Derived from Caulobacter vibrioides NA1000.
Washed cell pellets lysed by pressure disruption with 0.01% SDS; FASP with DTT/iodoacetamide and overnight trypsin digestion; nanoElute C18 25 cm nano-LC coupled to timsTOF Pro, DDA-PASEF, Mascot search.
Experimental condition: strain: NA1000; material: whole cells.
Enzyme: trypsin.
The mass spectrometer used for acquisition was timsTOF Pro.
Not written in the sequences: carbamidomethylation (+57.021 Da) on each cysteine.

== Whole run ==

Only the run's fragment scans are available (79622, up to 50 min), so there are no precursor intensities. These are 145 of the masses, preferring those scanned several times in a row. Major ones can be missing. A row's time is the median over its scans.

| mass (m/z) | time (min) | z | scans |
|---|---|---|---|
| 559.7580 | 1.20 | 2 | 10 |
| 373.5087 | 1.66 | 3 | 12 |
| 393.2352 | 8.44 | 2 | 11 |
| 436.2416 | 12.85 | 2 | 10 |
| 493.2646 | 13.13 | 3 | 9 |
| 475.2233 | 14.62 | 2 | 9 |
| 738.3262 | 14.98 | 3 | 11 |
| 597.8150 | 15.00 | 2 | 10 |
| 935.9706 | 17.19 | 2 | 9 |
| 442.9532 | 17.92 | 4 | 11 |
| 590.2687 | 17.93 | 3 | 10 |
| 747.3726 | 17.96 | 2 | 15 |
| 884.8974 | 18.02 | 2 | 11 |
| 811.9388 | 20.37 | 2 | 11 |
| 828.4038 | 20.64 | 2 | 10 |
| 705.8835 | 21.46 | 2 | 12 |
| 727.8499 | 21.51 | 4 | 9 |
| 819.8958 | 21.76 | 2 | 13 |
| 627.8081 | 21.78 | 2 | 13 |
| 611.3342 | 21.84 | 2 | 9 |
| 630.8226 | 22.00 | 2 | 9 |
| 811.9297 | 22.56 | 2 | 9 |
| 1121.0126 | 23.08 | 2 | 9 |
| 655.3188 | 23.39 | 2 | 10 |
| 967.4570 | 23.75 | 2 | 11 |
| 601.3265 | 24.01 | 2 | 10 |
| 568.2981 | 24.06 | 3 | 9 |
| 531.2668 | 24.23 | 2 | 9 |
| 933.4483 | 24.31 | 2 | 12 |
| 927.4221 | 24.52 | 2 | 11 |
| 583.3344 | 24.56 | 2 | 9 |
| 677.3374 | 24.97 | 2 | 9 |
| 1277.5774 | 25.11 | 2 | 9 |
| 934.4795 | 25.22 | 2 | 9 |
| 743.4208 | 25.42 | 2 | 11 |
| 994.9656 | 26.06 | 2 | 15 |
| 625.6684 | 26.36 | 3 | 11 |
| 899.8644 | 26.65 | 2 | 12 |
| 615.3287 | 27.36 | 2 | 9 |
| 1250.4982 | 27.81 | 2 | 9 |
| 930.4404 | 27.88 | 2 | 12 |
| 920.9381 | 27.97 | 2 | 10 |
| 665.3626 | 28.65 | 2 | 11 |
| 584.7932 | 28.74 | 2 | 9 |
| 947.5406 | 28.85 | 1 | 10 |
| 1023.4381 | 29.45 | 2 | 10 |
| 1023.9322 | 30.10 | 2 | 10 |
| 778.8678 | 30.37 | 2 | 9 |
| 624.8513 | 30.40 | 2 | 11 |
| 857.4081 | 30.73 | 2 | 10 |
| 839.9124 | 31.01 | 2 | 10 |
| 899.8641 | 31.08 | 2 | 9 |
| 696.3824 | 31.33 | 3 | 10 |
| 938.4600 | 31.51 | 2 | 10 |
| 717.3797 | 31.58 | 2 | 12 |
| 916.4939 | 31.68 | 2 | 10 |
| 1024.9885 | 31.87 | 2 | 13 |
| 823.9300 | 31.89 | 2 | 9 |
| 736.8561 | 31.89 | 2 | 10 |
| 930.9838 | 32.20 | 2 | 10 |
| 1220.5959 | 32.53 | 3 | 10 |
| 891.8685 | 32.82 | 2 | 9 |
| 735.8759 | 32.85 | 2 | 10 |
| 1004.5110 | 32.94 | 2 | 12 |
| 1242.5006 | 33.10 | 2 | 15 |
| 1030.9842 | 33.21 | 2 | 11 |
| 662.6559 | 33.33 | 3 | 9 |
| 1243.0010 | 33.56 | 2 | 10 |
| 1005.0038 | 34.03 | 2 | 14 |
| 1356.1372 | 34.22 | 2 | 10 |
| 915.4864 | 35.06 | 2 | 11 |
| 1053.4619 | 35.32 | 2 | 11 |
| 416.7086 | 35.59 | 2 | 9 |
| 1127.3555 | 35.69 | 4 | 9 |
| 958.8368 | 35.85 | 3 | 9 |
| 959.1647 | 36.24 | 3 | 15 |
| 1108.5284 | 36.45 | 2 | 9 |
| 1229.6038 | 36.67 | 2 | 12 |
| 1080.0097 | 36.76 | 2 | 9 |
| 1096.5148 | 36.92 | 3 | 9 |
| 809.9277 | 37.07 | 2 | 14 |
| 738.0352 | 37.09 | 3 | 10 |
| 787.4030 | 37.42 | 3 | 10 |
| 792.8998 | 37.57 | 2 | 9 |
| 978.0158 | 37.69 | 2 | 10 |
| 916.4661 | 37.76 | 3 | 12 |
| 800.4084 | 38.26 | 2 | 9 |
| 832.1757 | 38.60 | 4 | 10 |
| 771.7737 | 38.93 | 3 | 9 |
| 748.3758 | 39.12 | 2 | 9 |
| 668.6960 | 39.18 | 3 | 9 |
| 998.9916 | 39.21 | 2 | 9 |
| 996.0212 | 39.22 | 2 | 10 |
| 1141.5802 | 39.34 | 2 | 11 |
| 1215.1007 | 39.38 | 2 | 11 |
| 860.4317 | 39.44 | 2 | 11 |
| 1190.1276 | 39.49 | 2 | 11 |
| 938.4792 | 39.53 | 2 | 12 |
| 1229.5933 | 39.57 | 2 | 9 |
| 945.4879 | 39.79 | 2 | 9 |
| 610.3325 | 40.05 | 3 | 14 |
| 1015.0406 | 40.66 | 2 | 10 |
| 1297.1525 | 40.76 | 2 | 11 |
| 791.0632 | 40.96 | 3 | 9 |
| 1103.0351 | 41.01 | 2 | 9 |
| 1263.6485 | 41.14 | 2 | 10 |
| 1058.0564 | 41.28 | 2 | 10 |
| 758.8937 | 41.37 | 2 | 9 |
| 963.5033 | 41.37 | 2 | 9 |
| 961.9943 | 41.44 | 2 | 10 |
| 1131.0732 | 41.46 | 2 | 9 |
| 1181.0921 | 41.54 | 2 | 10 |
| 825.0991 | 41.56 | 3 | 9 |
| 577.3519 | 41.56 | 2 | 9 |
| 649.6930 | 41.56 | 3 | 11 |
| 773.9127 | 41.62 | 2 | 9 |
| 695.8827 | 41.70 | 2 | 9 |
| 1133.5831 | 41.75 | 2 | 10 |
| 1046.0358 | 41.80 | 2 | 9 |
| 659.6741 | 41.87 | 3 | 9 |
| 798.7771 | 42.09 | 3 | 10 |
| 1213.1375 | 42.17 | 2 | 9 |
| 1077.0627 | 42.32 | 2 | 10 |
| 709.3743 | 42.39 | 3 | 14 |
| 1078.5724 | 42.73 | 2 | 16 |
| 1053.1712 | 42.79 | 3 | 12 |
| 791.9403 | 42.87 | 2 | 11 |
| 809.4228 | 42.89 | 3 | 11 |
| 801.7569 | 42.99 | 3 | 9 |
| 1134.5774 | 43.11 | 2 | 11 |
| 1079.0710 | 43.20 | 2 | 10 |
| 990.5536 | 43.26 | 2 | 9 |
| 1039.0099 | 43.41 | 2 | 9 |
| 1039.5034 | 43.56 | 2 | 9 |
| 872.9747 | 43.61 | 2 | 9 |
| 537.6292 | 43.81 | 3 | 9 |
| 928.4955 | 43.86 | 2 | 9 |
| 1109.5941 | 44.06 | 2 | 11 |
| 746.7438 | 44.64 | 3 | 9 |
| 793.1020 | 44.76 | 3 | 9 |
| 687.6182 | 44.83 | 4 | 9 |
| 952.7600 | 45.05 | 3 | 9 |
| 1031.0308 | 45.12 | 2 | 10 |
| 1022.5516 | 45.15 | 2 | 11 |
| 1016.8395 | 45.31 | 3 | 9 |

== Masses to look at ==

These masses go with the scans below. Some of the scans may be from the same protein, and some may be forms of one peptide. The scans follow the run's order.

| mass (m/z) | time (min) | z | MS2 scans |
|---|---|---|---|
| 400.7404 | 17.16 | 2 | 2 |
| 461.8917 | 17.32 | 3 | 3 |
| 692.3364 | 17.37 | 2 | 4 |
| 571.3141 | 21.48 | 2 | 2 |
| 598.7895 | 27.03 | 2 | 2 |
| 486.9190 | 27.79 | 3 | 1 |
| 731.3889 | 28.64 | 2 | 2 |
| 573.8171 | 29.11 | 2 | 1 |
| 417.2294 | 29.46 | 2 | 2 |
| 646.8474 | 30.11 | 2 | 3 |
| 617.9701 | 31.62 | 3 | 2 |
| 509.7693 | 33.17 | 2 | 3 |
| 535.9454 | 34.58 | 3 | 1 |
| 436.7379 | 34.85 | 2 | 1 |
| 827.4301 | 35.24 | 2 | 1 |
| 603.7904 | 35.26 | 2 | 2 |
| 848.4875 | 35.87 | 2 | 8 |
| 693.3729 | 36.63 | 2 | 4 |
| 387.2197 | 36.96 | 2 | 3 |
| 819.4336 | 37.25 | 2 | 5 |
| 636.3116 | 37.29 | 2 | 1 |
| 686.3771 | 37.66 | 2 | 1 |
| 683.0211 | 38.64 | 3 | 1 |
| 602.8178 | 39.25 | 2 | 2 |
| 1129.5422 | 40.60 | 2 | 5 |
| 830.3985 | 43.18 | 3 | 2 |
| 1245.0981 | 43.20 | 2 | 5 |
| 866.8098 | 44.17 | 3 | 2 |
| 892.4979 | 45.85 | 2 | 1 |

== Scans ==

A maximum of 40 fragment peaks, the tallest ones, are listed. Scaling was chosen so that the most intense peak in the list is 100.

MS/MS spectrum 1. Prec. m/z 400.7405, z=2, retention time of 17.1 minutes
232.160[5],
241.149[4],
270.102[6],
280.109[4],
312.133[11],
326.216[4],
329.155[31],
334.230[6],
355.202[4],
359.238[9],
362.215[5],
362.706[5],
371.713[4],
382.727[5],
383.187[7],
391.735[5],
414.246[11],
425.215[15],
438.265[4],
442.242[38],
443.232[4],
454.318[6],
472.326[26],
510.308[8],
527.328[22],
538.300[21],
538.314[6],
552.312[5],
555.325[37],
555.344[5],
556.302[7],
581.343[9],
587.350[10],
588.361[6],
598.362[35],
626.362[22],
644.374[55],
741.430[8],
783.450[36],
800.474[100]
Possible peptides:
* RGDLLAR (near certain, 99%)
Source protein: DnaJ-class molecular chaperone (CCNA_02860, A0A0H3CBN0)
Annotated peaks: {"800.47": "precursor", "644.37": "y6", "442.24": "b4", "555.33": "b5", "329.16": "b3", "472.33": "y4", "626.36": "b6", "527.33": "a5", "538.30": "b5-17", "425.22": "b4-17", "312.13": "b3-17", "414.25": "a4", "587.35": "y5", "359.24": "y3", "391.74": "precursor-18^2+"}

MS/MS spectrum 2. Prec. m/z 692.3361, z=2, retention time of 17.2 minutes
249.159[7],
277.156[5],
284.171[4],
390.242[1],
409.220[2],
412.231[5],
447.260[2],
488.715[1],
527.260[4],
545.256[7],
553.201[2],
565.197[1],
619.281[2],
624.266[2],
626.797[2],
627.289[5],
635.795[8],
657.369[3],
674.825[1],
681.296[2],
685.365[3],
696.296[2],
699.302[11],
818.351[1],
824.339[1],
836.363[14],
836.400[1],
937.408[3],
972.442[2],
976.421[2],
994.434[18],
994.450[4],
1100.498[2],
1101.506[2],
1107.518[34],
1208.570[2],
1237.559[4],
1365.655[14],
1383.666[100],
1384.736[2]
Possible peptides:
* QFHPDTNPGDKK (toss-up, 40%)
Source protein: a variant or close relative of DnaJ-class molecular chaperone (CCNA_02860, A0A0H3CBN0), if the peptide is right
Annotated peaks: {"1383.67": "precursor", "994.43": "b9", "1237.56": "b11", "937.41": "b8", "976.42": "b9-18", "447.26": "y4", "619.28": "b11^2+", "488.72": "b9-18^2+", "390.24": "y3"}

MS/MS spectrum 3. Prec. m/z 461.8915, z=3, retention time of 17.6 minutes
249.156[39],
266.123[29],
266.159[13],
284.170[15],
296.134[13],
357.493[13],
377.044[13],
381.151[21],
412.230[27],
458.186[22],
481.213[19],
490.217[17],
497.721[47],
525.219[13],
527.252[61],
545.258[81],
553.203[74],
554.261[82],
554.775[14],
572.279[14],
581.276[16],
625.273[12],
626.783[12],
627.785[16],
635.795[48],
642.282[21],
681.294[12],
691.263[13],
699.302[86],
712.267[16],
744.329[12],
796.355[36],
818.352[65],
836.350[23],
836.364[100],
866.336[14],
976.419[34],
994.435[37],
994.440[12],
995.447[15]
Possible peptides:
* QFHPDTNPGDKK (very likely, 85%)
Source protein: a variant or close relative of DnaJ-class molecular chaperone (CCNA_02860, A0A0H3CBN0)
Annotated peaks: {"497.72": "b9^2+", "976.42": "b9-18", "995.45": "b9 iso1", "554.78": "y10^2+", "994.44": "b9", "625.27": "b5"}

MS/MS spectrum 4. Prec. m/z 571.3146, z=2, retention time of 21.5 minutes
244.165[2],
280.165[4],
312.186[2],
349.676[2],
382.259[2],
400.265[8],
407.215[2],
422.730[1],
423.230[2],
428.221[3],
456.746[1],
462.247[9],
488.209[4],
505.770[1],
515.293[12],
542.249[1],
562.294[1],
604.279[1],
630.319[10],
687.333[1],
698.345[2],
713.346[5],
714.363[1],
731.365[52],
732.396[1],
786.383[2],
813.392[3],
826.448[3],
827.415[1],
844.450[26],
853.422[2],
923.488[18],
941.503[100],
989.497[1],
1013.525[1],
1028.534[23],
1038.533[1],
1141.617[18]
Possible peptides:
* LSPLTDDRPK (near certain, 99%)
Source protein: Nucleotidyltransferase family protein (CCNA_01210, A0A0H3C7D9)
Annotated peaks: {"941.50": "y8", "731.37": "y6", "844.45": "y7", "1028.53": "y9", "923.49": "y8-18", "1141.62": "precursor", "515.29": "y4", "630.32": "y5", "462.25": "y8-18^2+", "400.27": "y3", "280.17": "b3-18", "488.21": "internal-TDDR", "826.45": "y7-18", "244.17": "y2", "698.35": "internal-PLTDDR", "422.73": "y7^2+", "505.77": "y9-18^2+"}

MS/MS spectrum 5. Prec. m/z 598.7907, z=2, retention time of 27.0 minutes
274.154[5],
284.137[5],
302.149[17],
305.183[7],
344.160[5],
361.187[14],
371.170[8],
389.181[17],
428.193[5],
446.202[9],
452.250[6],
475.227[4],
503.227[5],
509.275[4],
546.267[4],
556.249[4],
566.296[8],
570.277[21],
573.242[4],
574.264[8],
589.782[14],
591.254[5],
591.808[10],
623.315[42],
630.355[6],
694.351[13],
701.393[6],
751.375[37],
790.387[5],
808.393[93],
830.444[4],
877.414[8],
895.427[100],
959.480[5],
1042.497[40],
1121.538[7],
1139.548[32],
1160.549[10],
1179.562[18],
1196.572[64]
Possible peptides:
* GPFSGGAGGGFSAK (near certain, 99%)
Source protein: DnaJ-class molecular chaperone (CCNA_02860, A0A0H3CBN0)
Annotated peaks: {"895.43": "y11", "808.39": "y10", "1196.57": "precursor", "623.32": "y7", "1042.50": "y12", "751.38": "y9", "1139.55": "y13", "570.28": "y13^2+", "389.18": "b4", "302.15": "b3", "589.78": "precursor-18^2+", "361.19": "a4", "694.35": "y8", "446.20": "b5", "371.17": "b4-18", "566.30": "y6", "877.41": "y11-18", "574.26": "b7", "305.18": "y3", "1121.54": "y13-18", "452.25": "y4", "274.15": "a3", "284.14": "b3-18", "503.23": "b6", "428.19": "b5-18", "790.39": "y10-18", "546.27": "a7", "556.25": "b7-18", "509.28": "y5", "475.23": "a6"}

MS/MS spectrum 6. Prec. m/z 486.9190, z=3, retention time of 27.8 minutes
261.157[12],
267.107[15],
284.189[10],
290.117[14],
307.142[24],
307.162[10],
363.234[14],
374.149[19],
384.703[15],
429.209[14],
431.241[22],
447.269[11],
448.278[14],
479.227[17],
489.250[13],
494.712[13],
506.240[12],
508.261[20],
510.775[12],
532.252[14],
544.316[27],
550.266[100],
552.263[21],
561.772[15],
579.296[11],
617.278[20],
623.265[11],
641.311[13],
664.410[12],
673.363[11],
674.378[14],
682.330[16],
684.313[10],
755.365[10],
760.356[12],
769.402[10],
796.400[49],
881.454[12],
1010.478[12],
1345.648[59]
Possible peptides:
* LPTHEAFIAATCK (near certain, 99%)
Source protein: Tryptophan halogenase (CCNA_00828, A0A0H3C4P5)
Annotated peaks: {"550.27": "y5", "1345.65": "y12", "796.40": "b7", "307.14": "y2", "431.24": "b4-18", "479.23": "y4", "267.11": "internal-HE", "290.12": "y2-17", "532.25": "y5-18", "881.45": "y8", "1010.48": "y9", "261.16": "internal-FI"}

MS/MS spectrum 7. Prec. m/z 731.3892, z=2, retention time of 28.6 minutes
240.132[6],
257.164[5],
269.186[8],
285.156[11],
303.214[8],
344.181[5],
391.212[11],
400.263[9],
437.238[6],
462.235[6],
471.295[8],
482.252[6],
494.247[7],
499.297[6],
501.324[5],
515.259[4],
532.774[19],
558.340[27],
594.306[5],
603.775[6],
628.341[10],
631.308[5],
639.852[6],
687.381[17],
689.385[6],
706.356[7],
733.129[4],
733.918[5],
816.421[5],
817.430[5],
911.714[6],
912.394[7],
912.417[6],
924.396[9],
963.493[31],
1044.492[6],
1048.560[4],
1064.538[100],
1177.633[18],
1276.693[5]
Possible peptides:
* ANVLTFEEGTPKR (near certain, 99%)
Source protein: TonB-dependent outer membrane receptor (CCNA_01738, A0A0H3C848)
Annotated peaks: {"1064.54": "y9", "963.49": "y8", "558.34": "y5", "532.77": "y9^2+", "1177.63": "y10", "687.38": "y6", "285.16": "b3", "628.34": "b6-18", "400.26": "y3", "471.30": "a5", "303.21": "y2", "1044.49": "b10-18", "482.25": "y8^2+", "499.30": "b5", "817.43": "y7 iso1", "1276.69": "y11", "816.42": "y7", "257.16": "a3", "501.32": "y4"}

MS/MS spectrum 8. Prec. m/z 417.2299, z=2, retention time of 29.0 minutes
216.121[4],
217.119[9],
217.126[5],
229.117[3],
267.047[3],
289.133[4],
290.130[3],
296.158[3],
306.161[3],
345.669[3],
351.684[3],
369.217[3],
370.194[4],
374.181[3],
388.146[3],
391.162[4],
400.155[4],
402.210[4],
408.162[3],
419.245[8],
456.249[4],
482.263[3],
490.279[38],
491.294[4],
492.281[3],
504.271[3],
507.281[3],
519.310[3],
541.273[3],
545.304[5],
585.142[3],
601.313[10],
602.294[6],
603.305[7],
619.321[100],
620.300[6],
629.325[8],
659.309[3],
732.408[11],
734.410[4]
Possible peptides:
* TLEAIMR (near certain, 99%)
Source protein: Nucleotidyltransferase family protein (CCNA_01210, A0A0H3C7D9)
Annotated peaks: {"619.32": "y5", "490.28": "y4", "732.41": "y6", "601.31": "y5-18", "419.25": "y3", "602.29": "y5-17", "289.13": "y2-17", "402.21": "y3-17", "306.16": "y2"}

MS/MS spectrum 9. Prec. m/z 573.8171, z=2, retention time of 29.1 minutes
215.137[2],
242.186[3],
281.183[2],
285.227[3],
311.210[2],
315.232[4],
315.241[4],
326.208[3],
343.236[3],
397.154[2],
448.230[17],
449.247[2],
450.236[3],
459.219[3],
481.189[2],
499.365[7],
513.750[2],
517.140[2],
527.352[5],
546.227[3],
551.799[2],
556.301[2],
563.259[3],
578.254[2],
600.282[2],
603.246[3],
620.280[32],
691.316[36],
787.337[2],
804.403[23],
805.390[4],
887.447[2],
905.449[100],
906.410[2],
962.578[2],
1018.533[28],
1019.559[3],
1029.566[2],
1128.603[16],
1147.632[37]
Possible peptides:
* KITLAGDWSR (near certain, 99%)
Source protein: TonB-dependent outer membrane receptor (CCNA_01738, A0A0H3C848)
Annotated peaks: {"905.45": "y8", "691.32": "y6", "620.28": "y5", "1018.53": "y9", "804.40": "y7", "448.23": "y3", "499.37": "a5", "527.35": "b5", "315.24": "a3", "546.23": "y4-17", "603.25": "y5-17", "343.24": "b3", "242.19": "b2", "326.21": "b3-17", "563.26": "y4", "887.45": "y8-18", "215.14": "internal-IT"}

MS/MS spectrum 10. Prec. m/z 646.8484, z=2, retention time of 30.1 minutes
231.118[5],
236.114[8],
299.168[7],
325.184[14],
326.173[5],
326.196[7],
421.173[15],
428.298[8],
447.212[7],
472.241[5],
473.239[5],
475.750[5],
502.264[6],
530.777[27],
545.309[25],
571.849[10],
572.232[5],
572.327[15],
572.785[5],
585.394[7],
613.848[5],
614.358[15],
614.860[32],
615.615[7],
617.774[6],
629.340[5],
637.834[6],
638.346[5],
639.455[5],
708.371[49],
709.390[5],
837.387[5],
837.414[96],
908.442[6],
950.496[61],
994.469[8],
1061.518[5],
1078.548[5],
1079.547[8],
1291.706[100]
Possible peptides:
* LTQIEYEQIR (near certain, 99%)
Source protein: Tryptophan halogenase (CCNA_00828, A0A0H3C4P5)
Annotated peaks: {"837.41": "y6", "950.50": "y7", "708.37": "y5", "530.78": "y8-18^2+", "545.31": "y4", "421.17": "internal-YEQ", "325.18": "b3-18", "637.83": "precursor-18^2+", "472.24": "internal-TQIE", "1078.55": "y8", "326.17": "b3-17", "475.75": "y7^2+", "1061.52": "y8-17"}

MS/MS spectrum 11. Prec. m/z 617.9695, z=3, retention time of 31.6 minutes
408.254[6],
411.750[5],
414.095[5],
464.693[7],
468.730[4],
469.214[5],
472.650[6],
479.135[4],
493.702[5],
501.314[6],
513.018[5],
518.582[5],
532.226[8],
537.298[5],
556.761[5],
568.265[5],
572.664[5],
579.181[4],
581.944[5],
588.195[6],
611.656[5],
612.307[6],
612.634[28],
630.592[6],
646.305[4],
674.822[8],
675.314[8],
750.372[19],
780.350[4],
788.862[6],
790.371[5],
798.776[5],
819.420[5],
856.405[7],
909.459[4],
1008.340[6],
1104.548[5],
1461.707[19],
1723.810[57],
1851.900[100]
Possible peptides:
* KFDLGQIDADGRETMR (very likely, 90%)
Source protein: DnaJ-class molecular chaperone (CCNA_02860, A0A0H3CBN0)
Annotated peaks: {"1851.90": "precursor", "1723.81": "y15", "1461.71": "y13", "674.82": "y12^2+", "675.31": "y5-17", "612.31": "precursor-17^3+", "788.86": "y14^2+", "780.35": "y14-17^2+", "646.31": "y11^2+"}

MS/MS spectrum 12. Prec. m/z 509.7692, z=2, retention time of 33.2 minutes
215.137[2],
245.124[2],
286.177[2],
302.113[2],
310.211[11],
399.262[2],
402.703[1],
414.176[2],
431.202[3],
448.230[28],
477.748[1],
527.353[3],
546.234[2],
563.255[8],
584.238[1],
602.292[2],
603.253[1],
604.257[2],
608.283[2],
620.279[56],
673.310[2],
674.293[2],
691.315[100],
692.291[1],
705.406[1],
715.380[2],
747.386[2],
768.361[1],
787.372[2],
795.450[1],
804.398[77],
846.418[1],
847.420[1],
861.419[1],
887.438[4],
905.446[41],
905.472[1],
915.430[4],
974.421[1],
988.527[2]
Compared with scan 9, this peptide measures about 128.10 Da lighter. The peaks in common include that scan's y3, y4, y5, y6, y7 and y8. Moved by the same mass: scan 9's b3 to 215.14 (b2 here), b5 to 399.26 (b4 here).
Possible peptides:
* ITLAGDWSR (near certain, 99%)
Source protein: TonB-dependent outer membrane receptor (CCNA_01738, A0A0H3C848)
Annotated peaks: {"691.32": "y6", "804.40": "y7", "620.28": "y5", "905.45": "y8", "448.23": "y3", "310.21": "b3-18", "563.26": "y4", "887.44": "y8-18", "431.20": "y3-17", "787.37": "y7-17", "215.14": "b2", "673.31": "y6-18", "286.18": "internal-TLA", "302.11": "internal-DW", "399.26": "b4", "546.23": "y4-17", "245.12": "y2-17", "674.29": "y6-17", "603.25": "y5-17", "402.70": "y7^2+"}

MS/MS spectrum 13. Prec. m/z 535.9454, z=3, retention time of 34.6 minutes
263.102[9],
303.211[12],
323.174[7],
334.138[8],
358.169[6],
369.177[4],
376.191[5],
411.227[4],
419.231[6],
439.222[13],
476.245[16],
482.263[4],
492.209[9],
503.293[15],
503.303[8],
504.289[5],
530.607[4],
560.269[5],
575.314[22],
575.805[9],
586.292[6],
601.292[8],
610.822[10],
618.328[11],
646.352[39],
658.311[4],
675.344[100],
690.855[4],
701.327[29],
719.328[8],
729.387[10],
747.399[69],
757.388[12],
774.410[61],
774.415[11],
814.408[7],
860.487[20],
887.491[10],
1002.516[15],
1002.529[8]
Possible peptides:
* QVSAAFDIVGDAEKR (near certain, 99%)
Source protein: DnaJ-class molecular chaperone (CCNA_02860, A0A0H3CBN0)
Annotated peaks: {"675.34": "y6", "774.41": "y7", "701.33": "b7-18", "1002.52": "y9", "503.29": "y4", "439.22": "b5-18", "303.21": "y2", "757.39": "y7-17", "618.33": "y5", "610.82": "y11^2+", "887.49": "y8", "263.10": "internal-FD", "719.33": "b7", "334.14": "internal-AFD", "601.29": "y5-17", "814.41": "b8-18", "586.29": "b6-18", "658.31": "y6-17", "369.18": "b4-17"}

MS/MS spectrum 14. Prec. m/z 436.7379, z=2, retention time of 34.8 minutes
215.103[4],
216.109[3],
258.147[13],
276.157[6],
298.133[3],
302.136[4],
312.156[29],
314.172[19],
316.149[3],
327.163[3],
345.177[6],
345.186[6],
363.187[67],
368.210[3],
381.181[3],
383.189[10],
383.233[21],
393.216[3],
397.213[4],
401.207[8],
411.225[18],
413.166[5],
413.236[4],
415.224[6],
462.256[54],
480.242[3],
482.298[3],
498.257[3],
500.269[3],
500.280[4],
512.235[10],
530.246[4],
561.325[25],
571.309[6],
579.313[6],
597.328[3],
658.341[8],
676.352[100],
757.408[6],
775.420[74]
Possible peptides:
* PVDVVSEK (near certain, 99%)
Source protein: TonB-dependent outer membrane receptor (CCNA_01738, A0A0H3C848)
Annotated peaks: {"676.35": "y6", "775.42": "y7", "363.19": "y3", "462.26": "y4", "312.16": "b3", "561.33": "y5", "314.17": "internal-VDV", "411.23": "b4", "258.15": "y2-18", "658.34": "y6-18", "757.41": "y7-18", "579.31": "b6-18", "345.18": "y3-18", "276.16": "y2", "215.10": "internal-VD", "393.22": "b4-18", "597.33": "b6", "316.15": "internal-VSE"}

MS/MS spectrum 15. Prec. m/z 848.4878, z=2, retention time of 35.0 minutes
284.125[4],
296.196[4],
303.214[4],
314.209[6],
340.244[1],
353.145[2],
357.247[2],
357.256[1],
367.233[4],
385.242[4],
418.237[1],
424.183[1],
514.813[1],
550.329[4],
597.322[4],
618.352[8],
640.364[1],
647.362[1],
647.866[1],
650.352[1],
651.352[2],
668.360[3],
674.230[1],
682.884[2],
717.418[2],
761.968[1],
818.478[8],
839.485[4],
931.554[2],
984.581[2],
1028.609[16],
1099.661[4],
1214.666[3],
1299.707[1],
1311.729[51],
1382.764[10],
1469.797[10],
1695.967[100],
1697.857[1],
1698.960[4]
Possible peptides:
* LLSAPDAPITVTVDRK (toss-up, 50%)
* LISAPDAPITVTVDRK (toss-up, 50%)
Source protein: Nucleotidyltransferase family protein (CCNA_01210, A0A0H3C7D9)
Annotated peaks for the leading candidate: {"1695.97": "precursor", "1311.73": "y12", "1028.61": "y9", "1382.76": "y13", "1469.80": "y14", "618.35": "y5", "818.48": "y7", "314.21": "b3", "303.21": "y2", "385.24": "b4", "550.33": "y10^2+", "367.23": "b4-18", "839.49": "precursor-18^2+", "296.20": "b3-18", "284.13": "internal-APD", "597.32": "b6", "1099.66": "y10", "668.36": "b7", "1214.67": "y11", "682.88": "y13-18^2+", "717.42": "y6", "357.25": "a4", "931.55": "y8", "647.87": "y12-17^2+", "647.36": "y12-18^2+", "418.24": "y3", "640.36": "a7", "514.81": "y9^2+", "650.35": "b7-18"}

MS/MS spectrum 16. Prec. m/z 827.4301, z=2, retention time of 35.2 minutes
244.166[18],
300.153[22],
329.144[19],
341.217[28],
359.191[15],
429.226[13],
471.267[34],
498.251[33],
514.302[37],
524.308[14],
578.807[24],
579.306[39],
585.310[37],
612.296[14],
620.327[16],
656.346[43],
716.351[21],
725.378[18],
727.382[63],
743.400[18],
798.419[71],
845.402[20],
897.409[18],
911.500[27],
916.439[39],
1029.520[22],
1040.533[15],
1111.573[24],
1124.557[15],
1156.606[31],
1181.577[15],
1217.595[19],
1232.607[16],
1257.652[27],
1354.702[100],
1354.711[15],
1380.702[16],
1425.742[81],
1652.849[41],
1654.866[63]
Possible peptides:
* VEAPTPDGNVM(ox)LAVPK (very likely, 90%)
Source protein: DnaJ-class molecular chaperone (CCNA_02860, A0A0H3CBN0)
Annotated peaks: {"1354.70": "y13", "1425.74": "y14", "498.25": "b5", "1156.61": "y11", "1257.65": "y12", "578.81": "y11^2+", "300.15": "b3", "244.17": "y2", "620.33": "y12-18^2+"}
Likely also present: VVLTEAELAAANPAQR [z=2] - y4 471.27, y5 585.31, y6 656.35, y7 727.38, y8 798.42, y9 911.50

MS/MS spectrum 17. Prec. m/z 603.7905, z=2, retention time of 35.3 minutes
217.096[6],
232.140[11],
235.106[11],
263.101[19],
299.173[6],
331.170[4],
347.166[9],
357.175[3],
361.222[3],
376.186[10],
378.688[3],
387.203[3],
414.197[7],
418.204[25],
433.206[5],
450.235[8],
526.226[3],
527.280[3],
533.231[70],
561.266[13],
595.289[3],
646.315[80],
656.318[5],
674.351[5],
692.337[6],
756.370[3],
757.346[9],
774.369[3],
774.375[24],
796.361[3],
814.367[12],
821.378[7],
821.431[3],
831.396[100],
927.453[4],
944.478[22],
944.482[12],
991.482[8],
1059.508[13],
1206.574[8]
Possible peptides:
* FDLGQIDADGR (near certain, 99%)
Source protein: DnaJ-class molecular chaperone (CCNA_02860, A0A0H3CBN0)
Annotated peaks: {"831.40": "y8", "646.32": "y6", "533.23": "y5", "418.20": "y4", "774.38": "y7", "944.48": "y9", "263.10": "b2", "1059.51": "y10", "561.27": "b5", "814.37": "y8-17", "232.14": "y2", "235.11": "a2", "376.19": "b3", "757.35": "y7-17", "347.17": "y3", "1206.57": "precursor", "414.20": "internal-DLGQ", "299.17": "internal-LGQ", "433.21": "b4", "674.35": "b6", "927.45": "y9-17", "357.18": "internal-QID", "378.69": "y7-18^2+", "756.37": "y7-18"}

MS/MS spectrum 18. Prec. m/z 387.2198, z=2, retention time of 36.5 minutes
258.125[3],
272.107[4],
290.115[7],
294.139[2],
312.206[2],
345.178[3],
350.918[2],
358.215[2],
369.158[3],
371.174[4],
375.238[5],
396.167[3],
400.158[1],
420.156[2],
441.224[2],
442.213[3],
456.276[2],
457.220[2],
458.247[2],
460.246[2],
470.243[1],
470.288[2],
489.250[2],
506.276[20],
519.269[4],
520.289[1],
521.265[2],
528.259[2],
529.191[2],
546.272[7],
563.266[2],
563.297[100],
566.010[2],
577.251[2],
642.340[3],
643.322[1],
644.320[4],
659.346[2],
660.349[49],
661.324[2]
Possible peptides:
* LPGMTVR (near certain, 99%)
Source protein: Nucleotidyltransferase family protein (CCNA_01210, A0A0H3C7D9)
Annotated peaks: {"563.30": "y5", "660.35": "y6", "506.28": "y4", "290.12": "internal-GMT", "546.27": "y5-17", "375.24": "y3", "272.11": "internal-GMT-18", "642.34": "y6-18", "358.22": "y3-17", "489.25": "y4-17", "643.32": "y6-17"}

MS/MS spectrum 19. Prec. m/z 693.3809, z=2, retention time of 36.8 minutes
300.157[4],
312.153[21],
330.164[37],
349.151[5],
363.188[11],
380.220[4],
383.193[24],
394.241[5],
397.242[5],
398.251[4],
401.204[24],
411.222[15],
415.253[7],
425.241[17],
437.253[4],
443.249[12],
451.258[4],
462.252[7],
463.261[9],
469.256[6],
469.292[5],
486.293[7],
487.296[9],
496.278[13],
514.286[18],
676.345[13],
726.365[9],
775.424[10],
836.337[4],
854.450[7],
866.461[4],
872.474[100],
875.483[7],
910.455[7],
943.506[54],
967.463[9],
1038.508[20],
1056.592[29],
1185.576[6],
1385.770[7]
Against scan 14, this peptide measures about 513.29 Da heavier. The peaks in common include scan 14's y3, y4, y6 and y7.
Possible peptides:
* LDTLAPVDVVSEK (near certain, 99%)
Source protein: TonB-dependent outer membrane receptor (CCNA_01738, A0A0H3C848)
Annotated peaks: {"872.47": "y8", "943.51": "y9", "330.16": "b3", "1056.59": "y10", "383.19": "internal-APVD", "401.20": "internal-DTLA", "312.15": "b3-18", "514.29": "b5", "425.24": "b4-18", "411.22": "internal-PVDV", "676.35": "y6", "496.28": "b5-18", "443.25": "b4", "363.19": "y3", "775.42": "y7", "463.26": "y9-18^2+", "415.25": "a4", "462.25": "y4", "486.29": "a5", "854.45": "y8-18"}
Likely also present: NSFAGSFLTDAEK [z=2] - b3 349.15, y8 910.46, y9 967.46, y10 1038.51, y11 1185.58

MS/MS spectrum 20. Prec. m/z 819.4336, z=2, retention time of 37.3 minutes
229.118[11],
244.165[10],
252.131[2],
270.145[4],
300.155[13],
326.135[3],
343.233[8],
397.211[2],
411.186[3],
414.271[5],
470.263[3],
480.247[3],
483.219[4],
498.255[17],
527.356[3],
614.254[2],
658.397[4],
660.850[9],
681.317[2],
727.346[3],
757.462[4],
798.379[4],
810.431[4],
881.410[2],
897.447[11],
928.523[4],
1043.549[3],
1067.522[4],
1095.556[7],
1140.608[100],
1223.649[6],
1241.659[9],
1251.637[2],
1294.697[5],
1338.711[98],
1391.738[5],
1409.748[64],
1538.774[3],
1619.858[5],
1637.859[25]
Against scan 16, this peptide measures about 15.99 Da lighter. Recurring here: scan 16's b3, b5 and y2. Shifted by that mass: scan 16's y11 to 1140.61, y12 to 1241.66, y13 to 1338.71, y14 to 1409.75.
Possible peptides:
* VEAPTPDGNVMLAVPK (near certain, 99%)
Source protein: DnaJ-class molecular chaperone (CCNA_02860, A0A0H3CBN0)
Annotated peaks: {"1140.61": "y11", "1338.71": "y13", "1409.75": "y14", "1637.86": "precursor", "498.26": "b5", "300.16": "b3", "229.12": "b2", "244.17": "y2", "1241.66": "y12", "660.85": "y13-18^2+", "343.23": "y3", "1223.65": "y12-18", "414.27": "y4", "1391.74": "y14-18", "928.52": "y9", "810.43": "precursor-18^2+", "270.15": "internal-APT", "658.40": "y6", "483.22": "internal-PDGNV", "757.46": "y7", "480.25": "b5-18", "1538.77": "y15", "527.36": "y5", "1043.55": "y10", "411.19": "internal-PTPD", "470.26": "a5", "397.21": "b4", "881.41": "b9"}

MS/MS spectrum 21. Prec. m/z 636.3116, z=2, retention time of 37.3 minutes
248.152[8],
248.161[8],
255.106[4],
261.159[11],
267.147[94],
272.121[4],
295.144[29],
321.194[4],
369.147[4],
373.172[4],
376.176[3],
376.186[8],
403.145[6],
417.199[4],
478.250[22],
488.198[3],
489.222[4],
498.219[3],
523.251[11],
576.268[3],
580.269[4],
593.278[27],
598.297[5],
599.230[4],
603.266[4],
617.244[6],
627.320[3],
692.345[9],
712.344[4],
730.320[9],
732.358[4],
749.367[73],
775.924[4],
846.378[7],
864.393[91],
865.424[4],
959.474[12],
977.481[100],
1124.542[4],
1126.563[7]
Possible peptides:
* FFLN(deam)GVDTETK (near certain, 99%)
Source protein: TonB-dependent outer membrane receptor (CCNA_01738, A0A0H3C848)
Annotated peaks: {"977.48": "y9", "267.15": "a2", "864.39": "y8", "749.37": "y7", "295.14": "b2", "593.28": "y5", "478.25": "y4", "959.47": "y9-18", "523.25": "b4", "261.16": "internal-FL", "692.35": "y6", "376.19": "internal-FLN(deam)", "248.16": "y2", "846.38": "y8-18", "580.27": "b5", "373.17": "internal-GVDT", "1124.54": "y10"}

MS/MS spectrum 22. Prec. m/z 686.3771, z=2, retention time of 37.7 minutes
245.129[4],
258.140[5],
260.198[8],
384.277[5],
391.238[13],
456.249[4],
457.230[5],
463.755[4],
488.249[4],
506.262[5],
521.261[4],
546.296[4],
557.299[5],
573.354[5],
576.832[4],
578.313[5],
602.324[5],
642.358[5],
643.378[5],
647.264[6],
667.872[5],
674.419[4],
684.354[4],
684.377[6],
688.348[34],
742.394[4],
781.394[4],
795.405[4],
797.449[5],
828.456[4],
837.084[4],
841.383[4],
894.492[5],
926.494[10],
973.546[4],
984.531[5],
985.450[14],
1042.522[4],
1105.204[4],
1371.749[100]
Possible peptides:
* ARLDIDLEDAIK (near certain, 99%)
Source protein: DnaJ-class molecular chaperone (CCNA_02860, A0A0H3CBN0)
Annotated peaks: {"1371.75": "precursor", "926.49": "b8", "260.20": "y2", "684.38": "b6", "797.45": "b7", "642.36": "y11-17^2+", "557.30": "y5-18", "521.26": "b9^2+", "456.25": "b4", "463.76": "b8^2+"}

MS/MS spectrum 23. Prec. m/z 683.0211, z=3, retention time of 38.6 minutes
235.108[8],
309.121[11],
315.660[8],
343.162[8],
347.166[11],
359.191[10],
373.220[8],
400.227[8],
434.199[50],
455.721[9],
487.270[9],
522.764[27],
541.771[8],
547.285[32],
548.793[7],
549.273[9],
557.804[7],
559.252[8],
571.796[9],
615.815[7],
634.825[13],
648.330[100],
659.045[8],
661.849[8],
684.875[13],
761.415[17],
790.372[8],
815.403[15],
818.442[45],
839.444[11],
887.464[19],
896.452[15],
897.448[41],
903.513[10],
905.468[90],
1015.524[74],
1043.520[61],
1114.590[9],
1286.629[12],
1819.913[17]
Possible peptides:
* VELRPEDGFVSGLTLSDGR (near certain, 99%)
Source protein: Tryptophan halogenase (CCNA_00828, A0A0H3C4P5)
Annotated peaks: {"648.33": "y6", "905.47": "y9", "1015.52": "a9", "1043.52": "b9", "434.20": "y4", "818.44": "y8", "547.29": "y5", "887.46": "y9-18", "761.42": "y7", "896.45": "b8", "634.83": "b12-18^2+", "1286.63": "b12", "347.17": "y3", "359.19": "internal-SGLT", "571.80": "b10^2+", "315.66": "y6-18^2+"}

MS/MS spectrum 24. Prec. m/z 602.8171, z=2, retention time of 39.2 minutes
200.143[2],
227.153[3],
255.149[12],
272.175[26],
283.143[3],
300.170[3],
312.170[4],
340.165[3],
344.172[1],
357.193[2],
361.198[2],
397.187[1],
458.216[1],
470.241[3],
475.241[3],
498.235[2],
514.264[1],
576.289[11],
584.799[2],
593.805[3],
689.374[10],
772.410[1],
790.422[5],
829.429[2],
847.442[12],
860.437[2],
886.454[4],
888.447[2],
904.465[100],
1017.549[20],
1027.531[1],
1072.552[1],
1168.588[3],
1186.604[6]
Possible peptides: no reliable match
Seems to contain ions of: WLGGTLTNWR [z=2] - b2 300.17, b3 357.19, y2 361.20, y3 475.24, y4 576.29, y5 689.37, y6 790.42, y7 847.44, y8 904.47, y9 1017.55

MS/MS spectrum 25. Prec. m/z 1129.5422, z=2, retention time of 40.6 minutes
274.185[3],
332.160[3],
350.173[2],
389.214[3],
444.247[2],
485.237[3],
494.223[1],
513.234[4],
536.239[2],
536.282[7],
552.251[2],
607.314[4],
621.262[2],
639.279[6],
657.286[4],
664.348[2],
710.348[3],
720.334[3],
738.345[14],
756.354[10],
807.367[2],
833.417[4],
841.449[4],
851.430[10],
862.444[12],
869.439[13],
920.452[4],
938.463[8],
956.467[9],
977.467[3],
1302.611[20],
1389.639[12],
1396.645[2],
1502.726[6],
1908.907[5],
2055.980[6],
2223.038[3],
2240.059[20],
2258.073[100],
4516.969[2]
Possible peptides:
* TTFYGSVLSPNNDPTGAFDVR (near certain, 99%)
Source protein: TonB-dependent outer membrane receptor (CCNA_01738, A0A0H3C848)
Annotated peaks: {"2258.07": "precursor", "1302.61": "y12", "738.35": "b7-18", "869.44": "b8", "862.44": "y8", "1389.64": "y13", "756.35": "b7", "851.43": "b8-18", "956.47": "b9", "938.46": "b9-18", "536.28": "y4", "1502.73": "y14", "2055.98": "y19", "639.28": "b6-18", "1908.91": "y18", "657.29": "b6", "513.23": "b4", "607.31": "y5", "841.45": "a8", "274.19": "y2", "485.24": "a4", "977.47": "y9", "332.16": "b3-18", "389.21": "y3", "552.25": "b5-18", "350.17": "b3", "664.35": "y6", "1396.65": "b13"}

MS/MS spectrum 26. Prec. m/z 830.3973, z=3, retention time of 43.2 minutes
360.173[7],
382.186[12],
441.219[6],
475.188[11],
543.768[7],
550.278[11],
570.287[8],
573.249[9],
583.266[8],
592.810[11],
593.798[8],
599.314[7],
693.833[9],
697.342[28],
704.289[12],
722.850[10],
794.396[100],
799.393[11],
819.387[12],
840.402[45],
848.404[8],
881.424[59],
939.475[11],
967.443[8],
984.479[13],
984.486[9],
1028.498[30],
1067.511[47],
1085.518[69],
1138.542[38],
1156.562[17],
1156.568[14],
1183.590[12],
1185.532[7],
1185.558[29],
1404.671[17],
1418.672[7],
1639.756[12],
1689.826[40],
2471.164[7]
Possible peptides:
* TPANVNTTNATAFTGFSPFGFNGR (very likely, 90%)
Source protein: TonB-dependent outer membrane receptor (CCNA_01738, A0A0H3C848)
Annotated peaks: {"794.40": "y7", "1085.52": "b11", "881.42": "y8", "1067.51": "b11-18", "1138.54": "b12-18", "1028.50": "y9", "1185.56": "y23-18^2+", "697.34": "y6", "1404.67": "b14", "1156.56": "b12", "984.48": "b10", "550.28": "y5", "799.39": "b8", "693.83": "y13-18^2+", "967.44": "b10-17", "441.22": "y8^2+"}
Likely also present: IMDDPFVGSLTFCR [z=2] - b4 475.19, y4 583.27, y7 840.40, y8 939.48, y10 1183.59

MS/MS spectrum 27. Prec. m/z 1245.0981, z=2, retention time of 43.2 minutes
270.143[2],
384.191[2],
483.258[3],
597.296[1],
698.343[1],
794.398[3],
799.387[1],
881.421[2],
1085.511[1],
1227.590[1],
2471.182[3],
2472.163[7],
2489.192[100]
Same neutral mass as scan 26, in a different charge state and at about the same time. The peaks in common include scan 26's b8, b11, y7 and y8.
Possible peptides:
* TPANVNTTNATAFTGFSPFGFNGR (very likely, 90%)
Source protein: TonB-dependent outer membrane receptor (CCNA_01738, A0A0H3C848)
Annotated peaks: {"794.40": "y7", "483.26": "b5", "384.19": "b4", "881.42": "y8", "270.14": "b3", "799.39": "b8", "1085.51": "b11", "597.30": "b6", "698.34": "b7"}

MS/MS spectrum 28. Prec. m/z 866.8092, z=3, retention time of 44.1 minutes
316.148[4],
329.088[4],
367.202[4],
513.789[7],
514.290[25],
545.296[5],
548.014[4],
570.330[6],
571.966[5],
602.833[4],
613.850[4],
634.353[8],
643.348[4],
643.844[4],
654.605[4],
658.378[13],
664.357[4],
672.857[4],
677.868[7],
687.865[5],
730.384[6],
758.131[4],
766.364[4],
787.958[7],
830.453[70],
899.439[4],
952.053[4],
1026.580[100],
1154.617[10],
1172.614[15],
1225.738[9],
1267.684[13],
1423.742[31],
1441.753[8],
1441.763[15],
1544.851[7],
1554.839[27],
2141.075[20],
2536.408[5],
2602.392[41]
Possible peptides:
* TDVTKLPTTNTLSSLPVPPSLFNR (toss-up, 45%)
* TDVTKLPTTNTISSLPVPPSLFNR (toss-up, 45%)
Source protein: TonB-dependent outer membrane receptor (CCNA_01738, A0A0H3C848)
Annotated peaks for the leading candidate: {"1026.58": "y9", "830.45": "y7", "1554.84": "b15-18", "1172.61": "b11", "658.38": "b6", "1267.68": "b12-18", "1154.62": "b11-18", "1441.75": "b14-18", "634.35": "b12-18^2+", "513.79": "y9^2+", "677.87": "b13-18^2+", "570.33": "y10^2+", "730.38": "b14^2+", "545.30": "b5", "316.15": "b3", "643.84": "b12^2+ iso1", "367.20": "y6^2+", "613.85": "y11^2+", "643.35": "b12^2+"}

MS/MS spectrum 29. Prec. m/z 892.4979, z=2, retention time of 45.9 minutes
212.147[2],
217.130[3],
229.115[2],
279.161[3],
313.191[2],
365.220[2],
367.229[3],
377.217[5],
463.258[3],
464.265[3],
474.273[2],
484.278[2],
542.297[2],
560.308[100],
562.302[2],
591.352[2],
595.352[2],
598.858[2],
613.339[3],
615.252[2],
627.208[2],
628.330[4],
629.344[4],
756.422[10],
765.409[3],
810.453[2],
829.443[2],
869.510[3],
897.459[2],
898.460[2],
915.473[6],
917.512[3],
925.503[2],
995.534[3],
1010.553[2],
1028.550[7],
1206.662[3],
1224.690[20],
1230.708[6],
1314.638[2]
Possible peptides:
* LPTTNTLSSLPVPPSLF (toss-up, 45%)
* LPTTNTISSLPVPPSLF (toss-up, 45%)
Source protein: TonB-dependent outer membrane receptor (CCNA_01738, A0A0H3C848)
Annotated peaks for the leading candidate: {"560.31": "y5", "1224.69": "b12", "756.42": "y7", "1028.55": "b10", "915.47": "b9", "628.33": "b6", "1206.66": "b12-18", "869.51": "y8", "463.26": "y4", "898.46": "b9-17", "591.35": "internal-PVPPSL", "897.46": "b9-18", "1010.55": "b10-18", "542.30": "y5-18"}

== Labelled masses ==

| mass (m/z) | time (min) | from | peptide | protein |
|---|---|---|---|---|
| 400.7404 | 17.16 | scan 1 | RGDLLAR | DnaJ-class molecular chaperone (A0A0H3CBN0) |
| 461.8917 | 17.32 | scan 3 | QFHPDTNPGDKK | a variant or close relative of DnaJ-class molecular chaperone (A0A0H3CBN0) |
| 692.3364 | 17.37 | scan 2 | QFHPDTNPGDKK (only a guess) | a variant or close relative of DnaJ-class molecular chaperone (A0A0H3CBN0), if the peptide is right |
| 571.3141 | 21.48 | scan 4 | LSPLTDDRPK | Nucleotidyltransferase family protein (A0A0H3C7D9) |
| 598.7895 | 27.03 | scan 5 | GPFSGGAGGGFSAK | DnaJ-class molecular chaperone (A0A0H3CBN0) |
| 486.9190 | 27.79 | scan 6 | LPTHEAFIAATCK | Tryptophan halogenase (A0A0H3C4P5) |
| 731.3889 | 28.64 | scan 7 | ANVLTFEEGTPKR | TonB-dependent outer membrane receptor (A0A0H3C848) |
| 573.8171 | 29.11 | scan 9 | KITLAGDWSR | TonB-dependent outer membrane receptor (A0A0H3C848) |
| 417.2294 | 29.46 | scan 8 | TLEAIMR | Nucleotidyltransferase family protein (A0A0H3C7D9) |
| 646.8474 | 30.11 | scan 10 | LTQIEYEQIR | Tryptophan halogenase (A0A0H3C4P5) |
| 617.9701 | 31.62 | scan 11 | KFDLGQIDADGRETMR | DnaJ-class molecular chaperone (A0A0H3CBN0) |
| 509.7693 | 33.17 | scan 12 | ITLAGDWSR | TonB-dependent outer membrane receptor (A0A0H3C848) |
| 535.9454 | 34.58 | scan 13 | QVSAAFDIVGDAEKR | DnaJ-class molecular chaperone (A0A0H3CBN0) |
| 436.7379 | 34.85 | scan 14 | PVDVVSEK | TonB-dependent outer membrane receptor (A0A0H3C848) |
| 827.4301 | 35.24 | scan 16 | VEAPTPDGNVM(ox)LAVPK | DnaJ-class molecular chaperone (A0A0H3CBN0) |
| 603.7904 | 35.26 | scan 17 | FDLGQIDADGR | DnaJ-class molecular chaperone (A0A0H3CBN0) |
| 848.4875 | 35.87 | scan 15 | LLSAPDAPITVTVDRK (I or L uncertain) | Nucleotidyltransferase family protein (A0A0H3C7D9) |
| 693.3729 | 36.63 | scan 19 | LDTLAPVDVVSEK | TonB-dependent outer membrane receptor (A0A0H3C848) |
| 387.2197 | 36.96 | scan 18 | LPGMTVR | Nucleotidyltransferase family protein (A0A0H3C7D9) |
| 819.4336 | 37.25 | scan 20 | VEAPTPDGNVMLAVPK | DnaJ-class molecular chaperone (A0A0H3CBN0) |
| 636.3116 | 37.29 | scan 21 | FFLN(deam)GVDTETK | TonB-dependent outer membrane receptor (A0A0H3C848) |
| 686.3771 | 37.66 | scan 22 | ARLDIDLEDAIK | DnaJ-class molecular chaperone (A0A0H3CBN0) |
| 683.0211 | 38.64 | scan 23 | VELRPEDGFVSGLTLSDGR | Tryptophan halogenase (A0A0H3C4P5) |
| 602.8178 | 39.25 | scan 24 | unknown | - |
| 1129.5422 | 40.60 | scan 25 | TTFYGSVLSPNNDPTGAFDVR | TonB-dependent outer membrane receptor (A0A0H3C848) |
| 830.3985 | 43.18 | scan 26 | TPANVNTTNATAFTGFSPFGFNGR | TonB-dependent outer membrane receptor (A0A0H3C848) |
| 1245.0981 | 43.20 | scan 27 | TPANVNTTNATAFTGFSPFGFNGR | TonB-dependent outer membrane receptor (A0A0H3C848) |
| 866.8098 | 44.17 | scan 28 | TDVTKLPTTNTLSSLPVPPSLFNR (I or L uncertain) | TonB-dependent outer membrane receptor (A0A0H3C848) |
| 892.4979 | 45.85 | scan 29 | LPTTNTLSSLPVPPSLF (I or L uncertain) | TonB-dependent outer membrane receptor (A0A0H3C848) |

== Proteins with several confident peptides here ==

- Scans 1, 3, 5, 11, 13, 16, 17, 20 and 22: 8 peptides of DnaJ-class molecular chaperone (CCNA_02860, A0A0H3CBN0) or of its close relatives. Scan 2 may belong here too.
- Scans 4, 8, 15 and 18: 4 peptides of Nucleotidyltransferase family protein (CCNA_01210, A0A0H3C7D9). These scans cover residues 17-26, 72-78, 123-138 and 187-193 of its 253 residues.
- Scans 6, 10 and 23: 3 peptides of Tryptophan halogenase (CCNA_00828, A0A0H3C4P5). These scans cover residues 190-208, 378-387 and 487-499 of its 504 residues.
- Scans 7, 9, 12, 14, 19, 21, 25, 26, 27, 28 and 29: 10 peptides of TonB-dependent outer membrane receptor (CCNA_01738, A0A0H3C848). These scans cover residues 49-61, 626-636, 665-711, 720-740 and 776-799 of its 809 residues.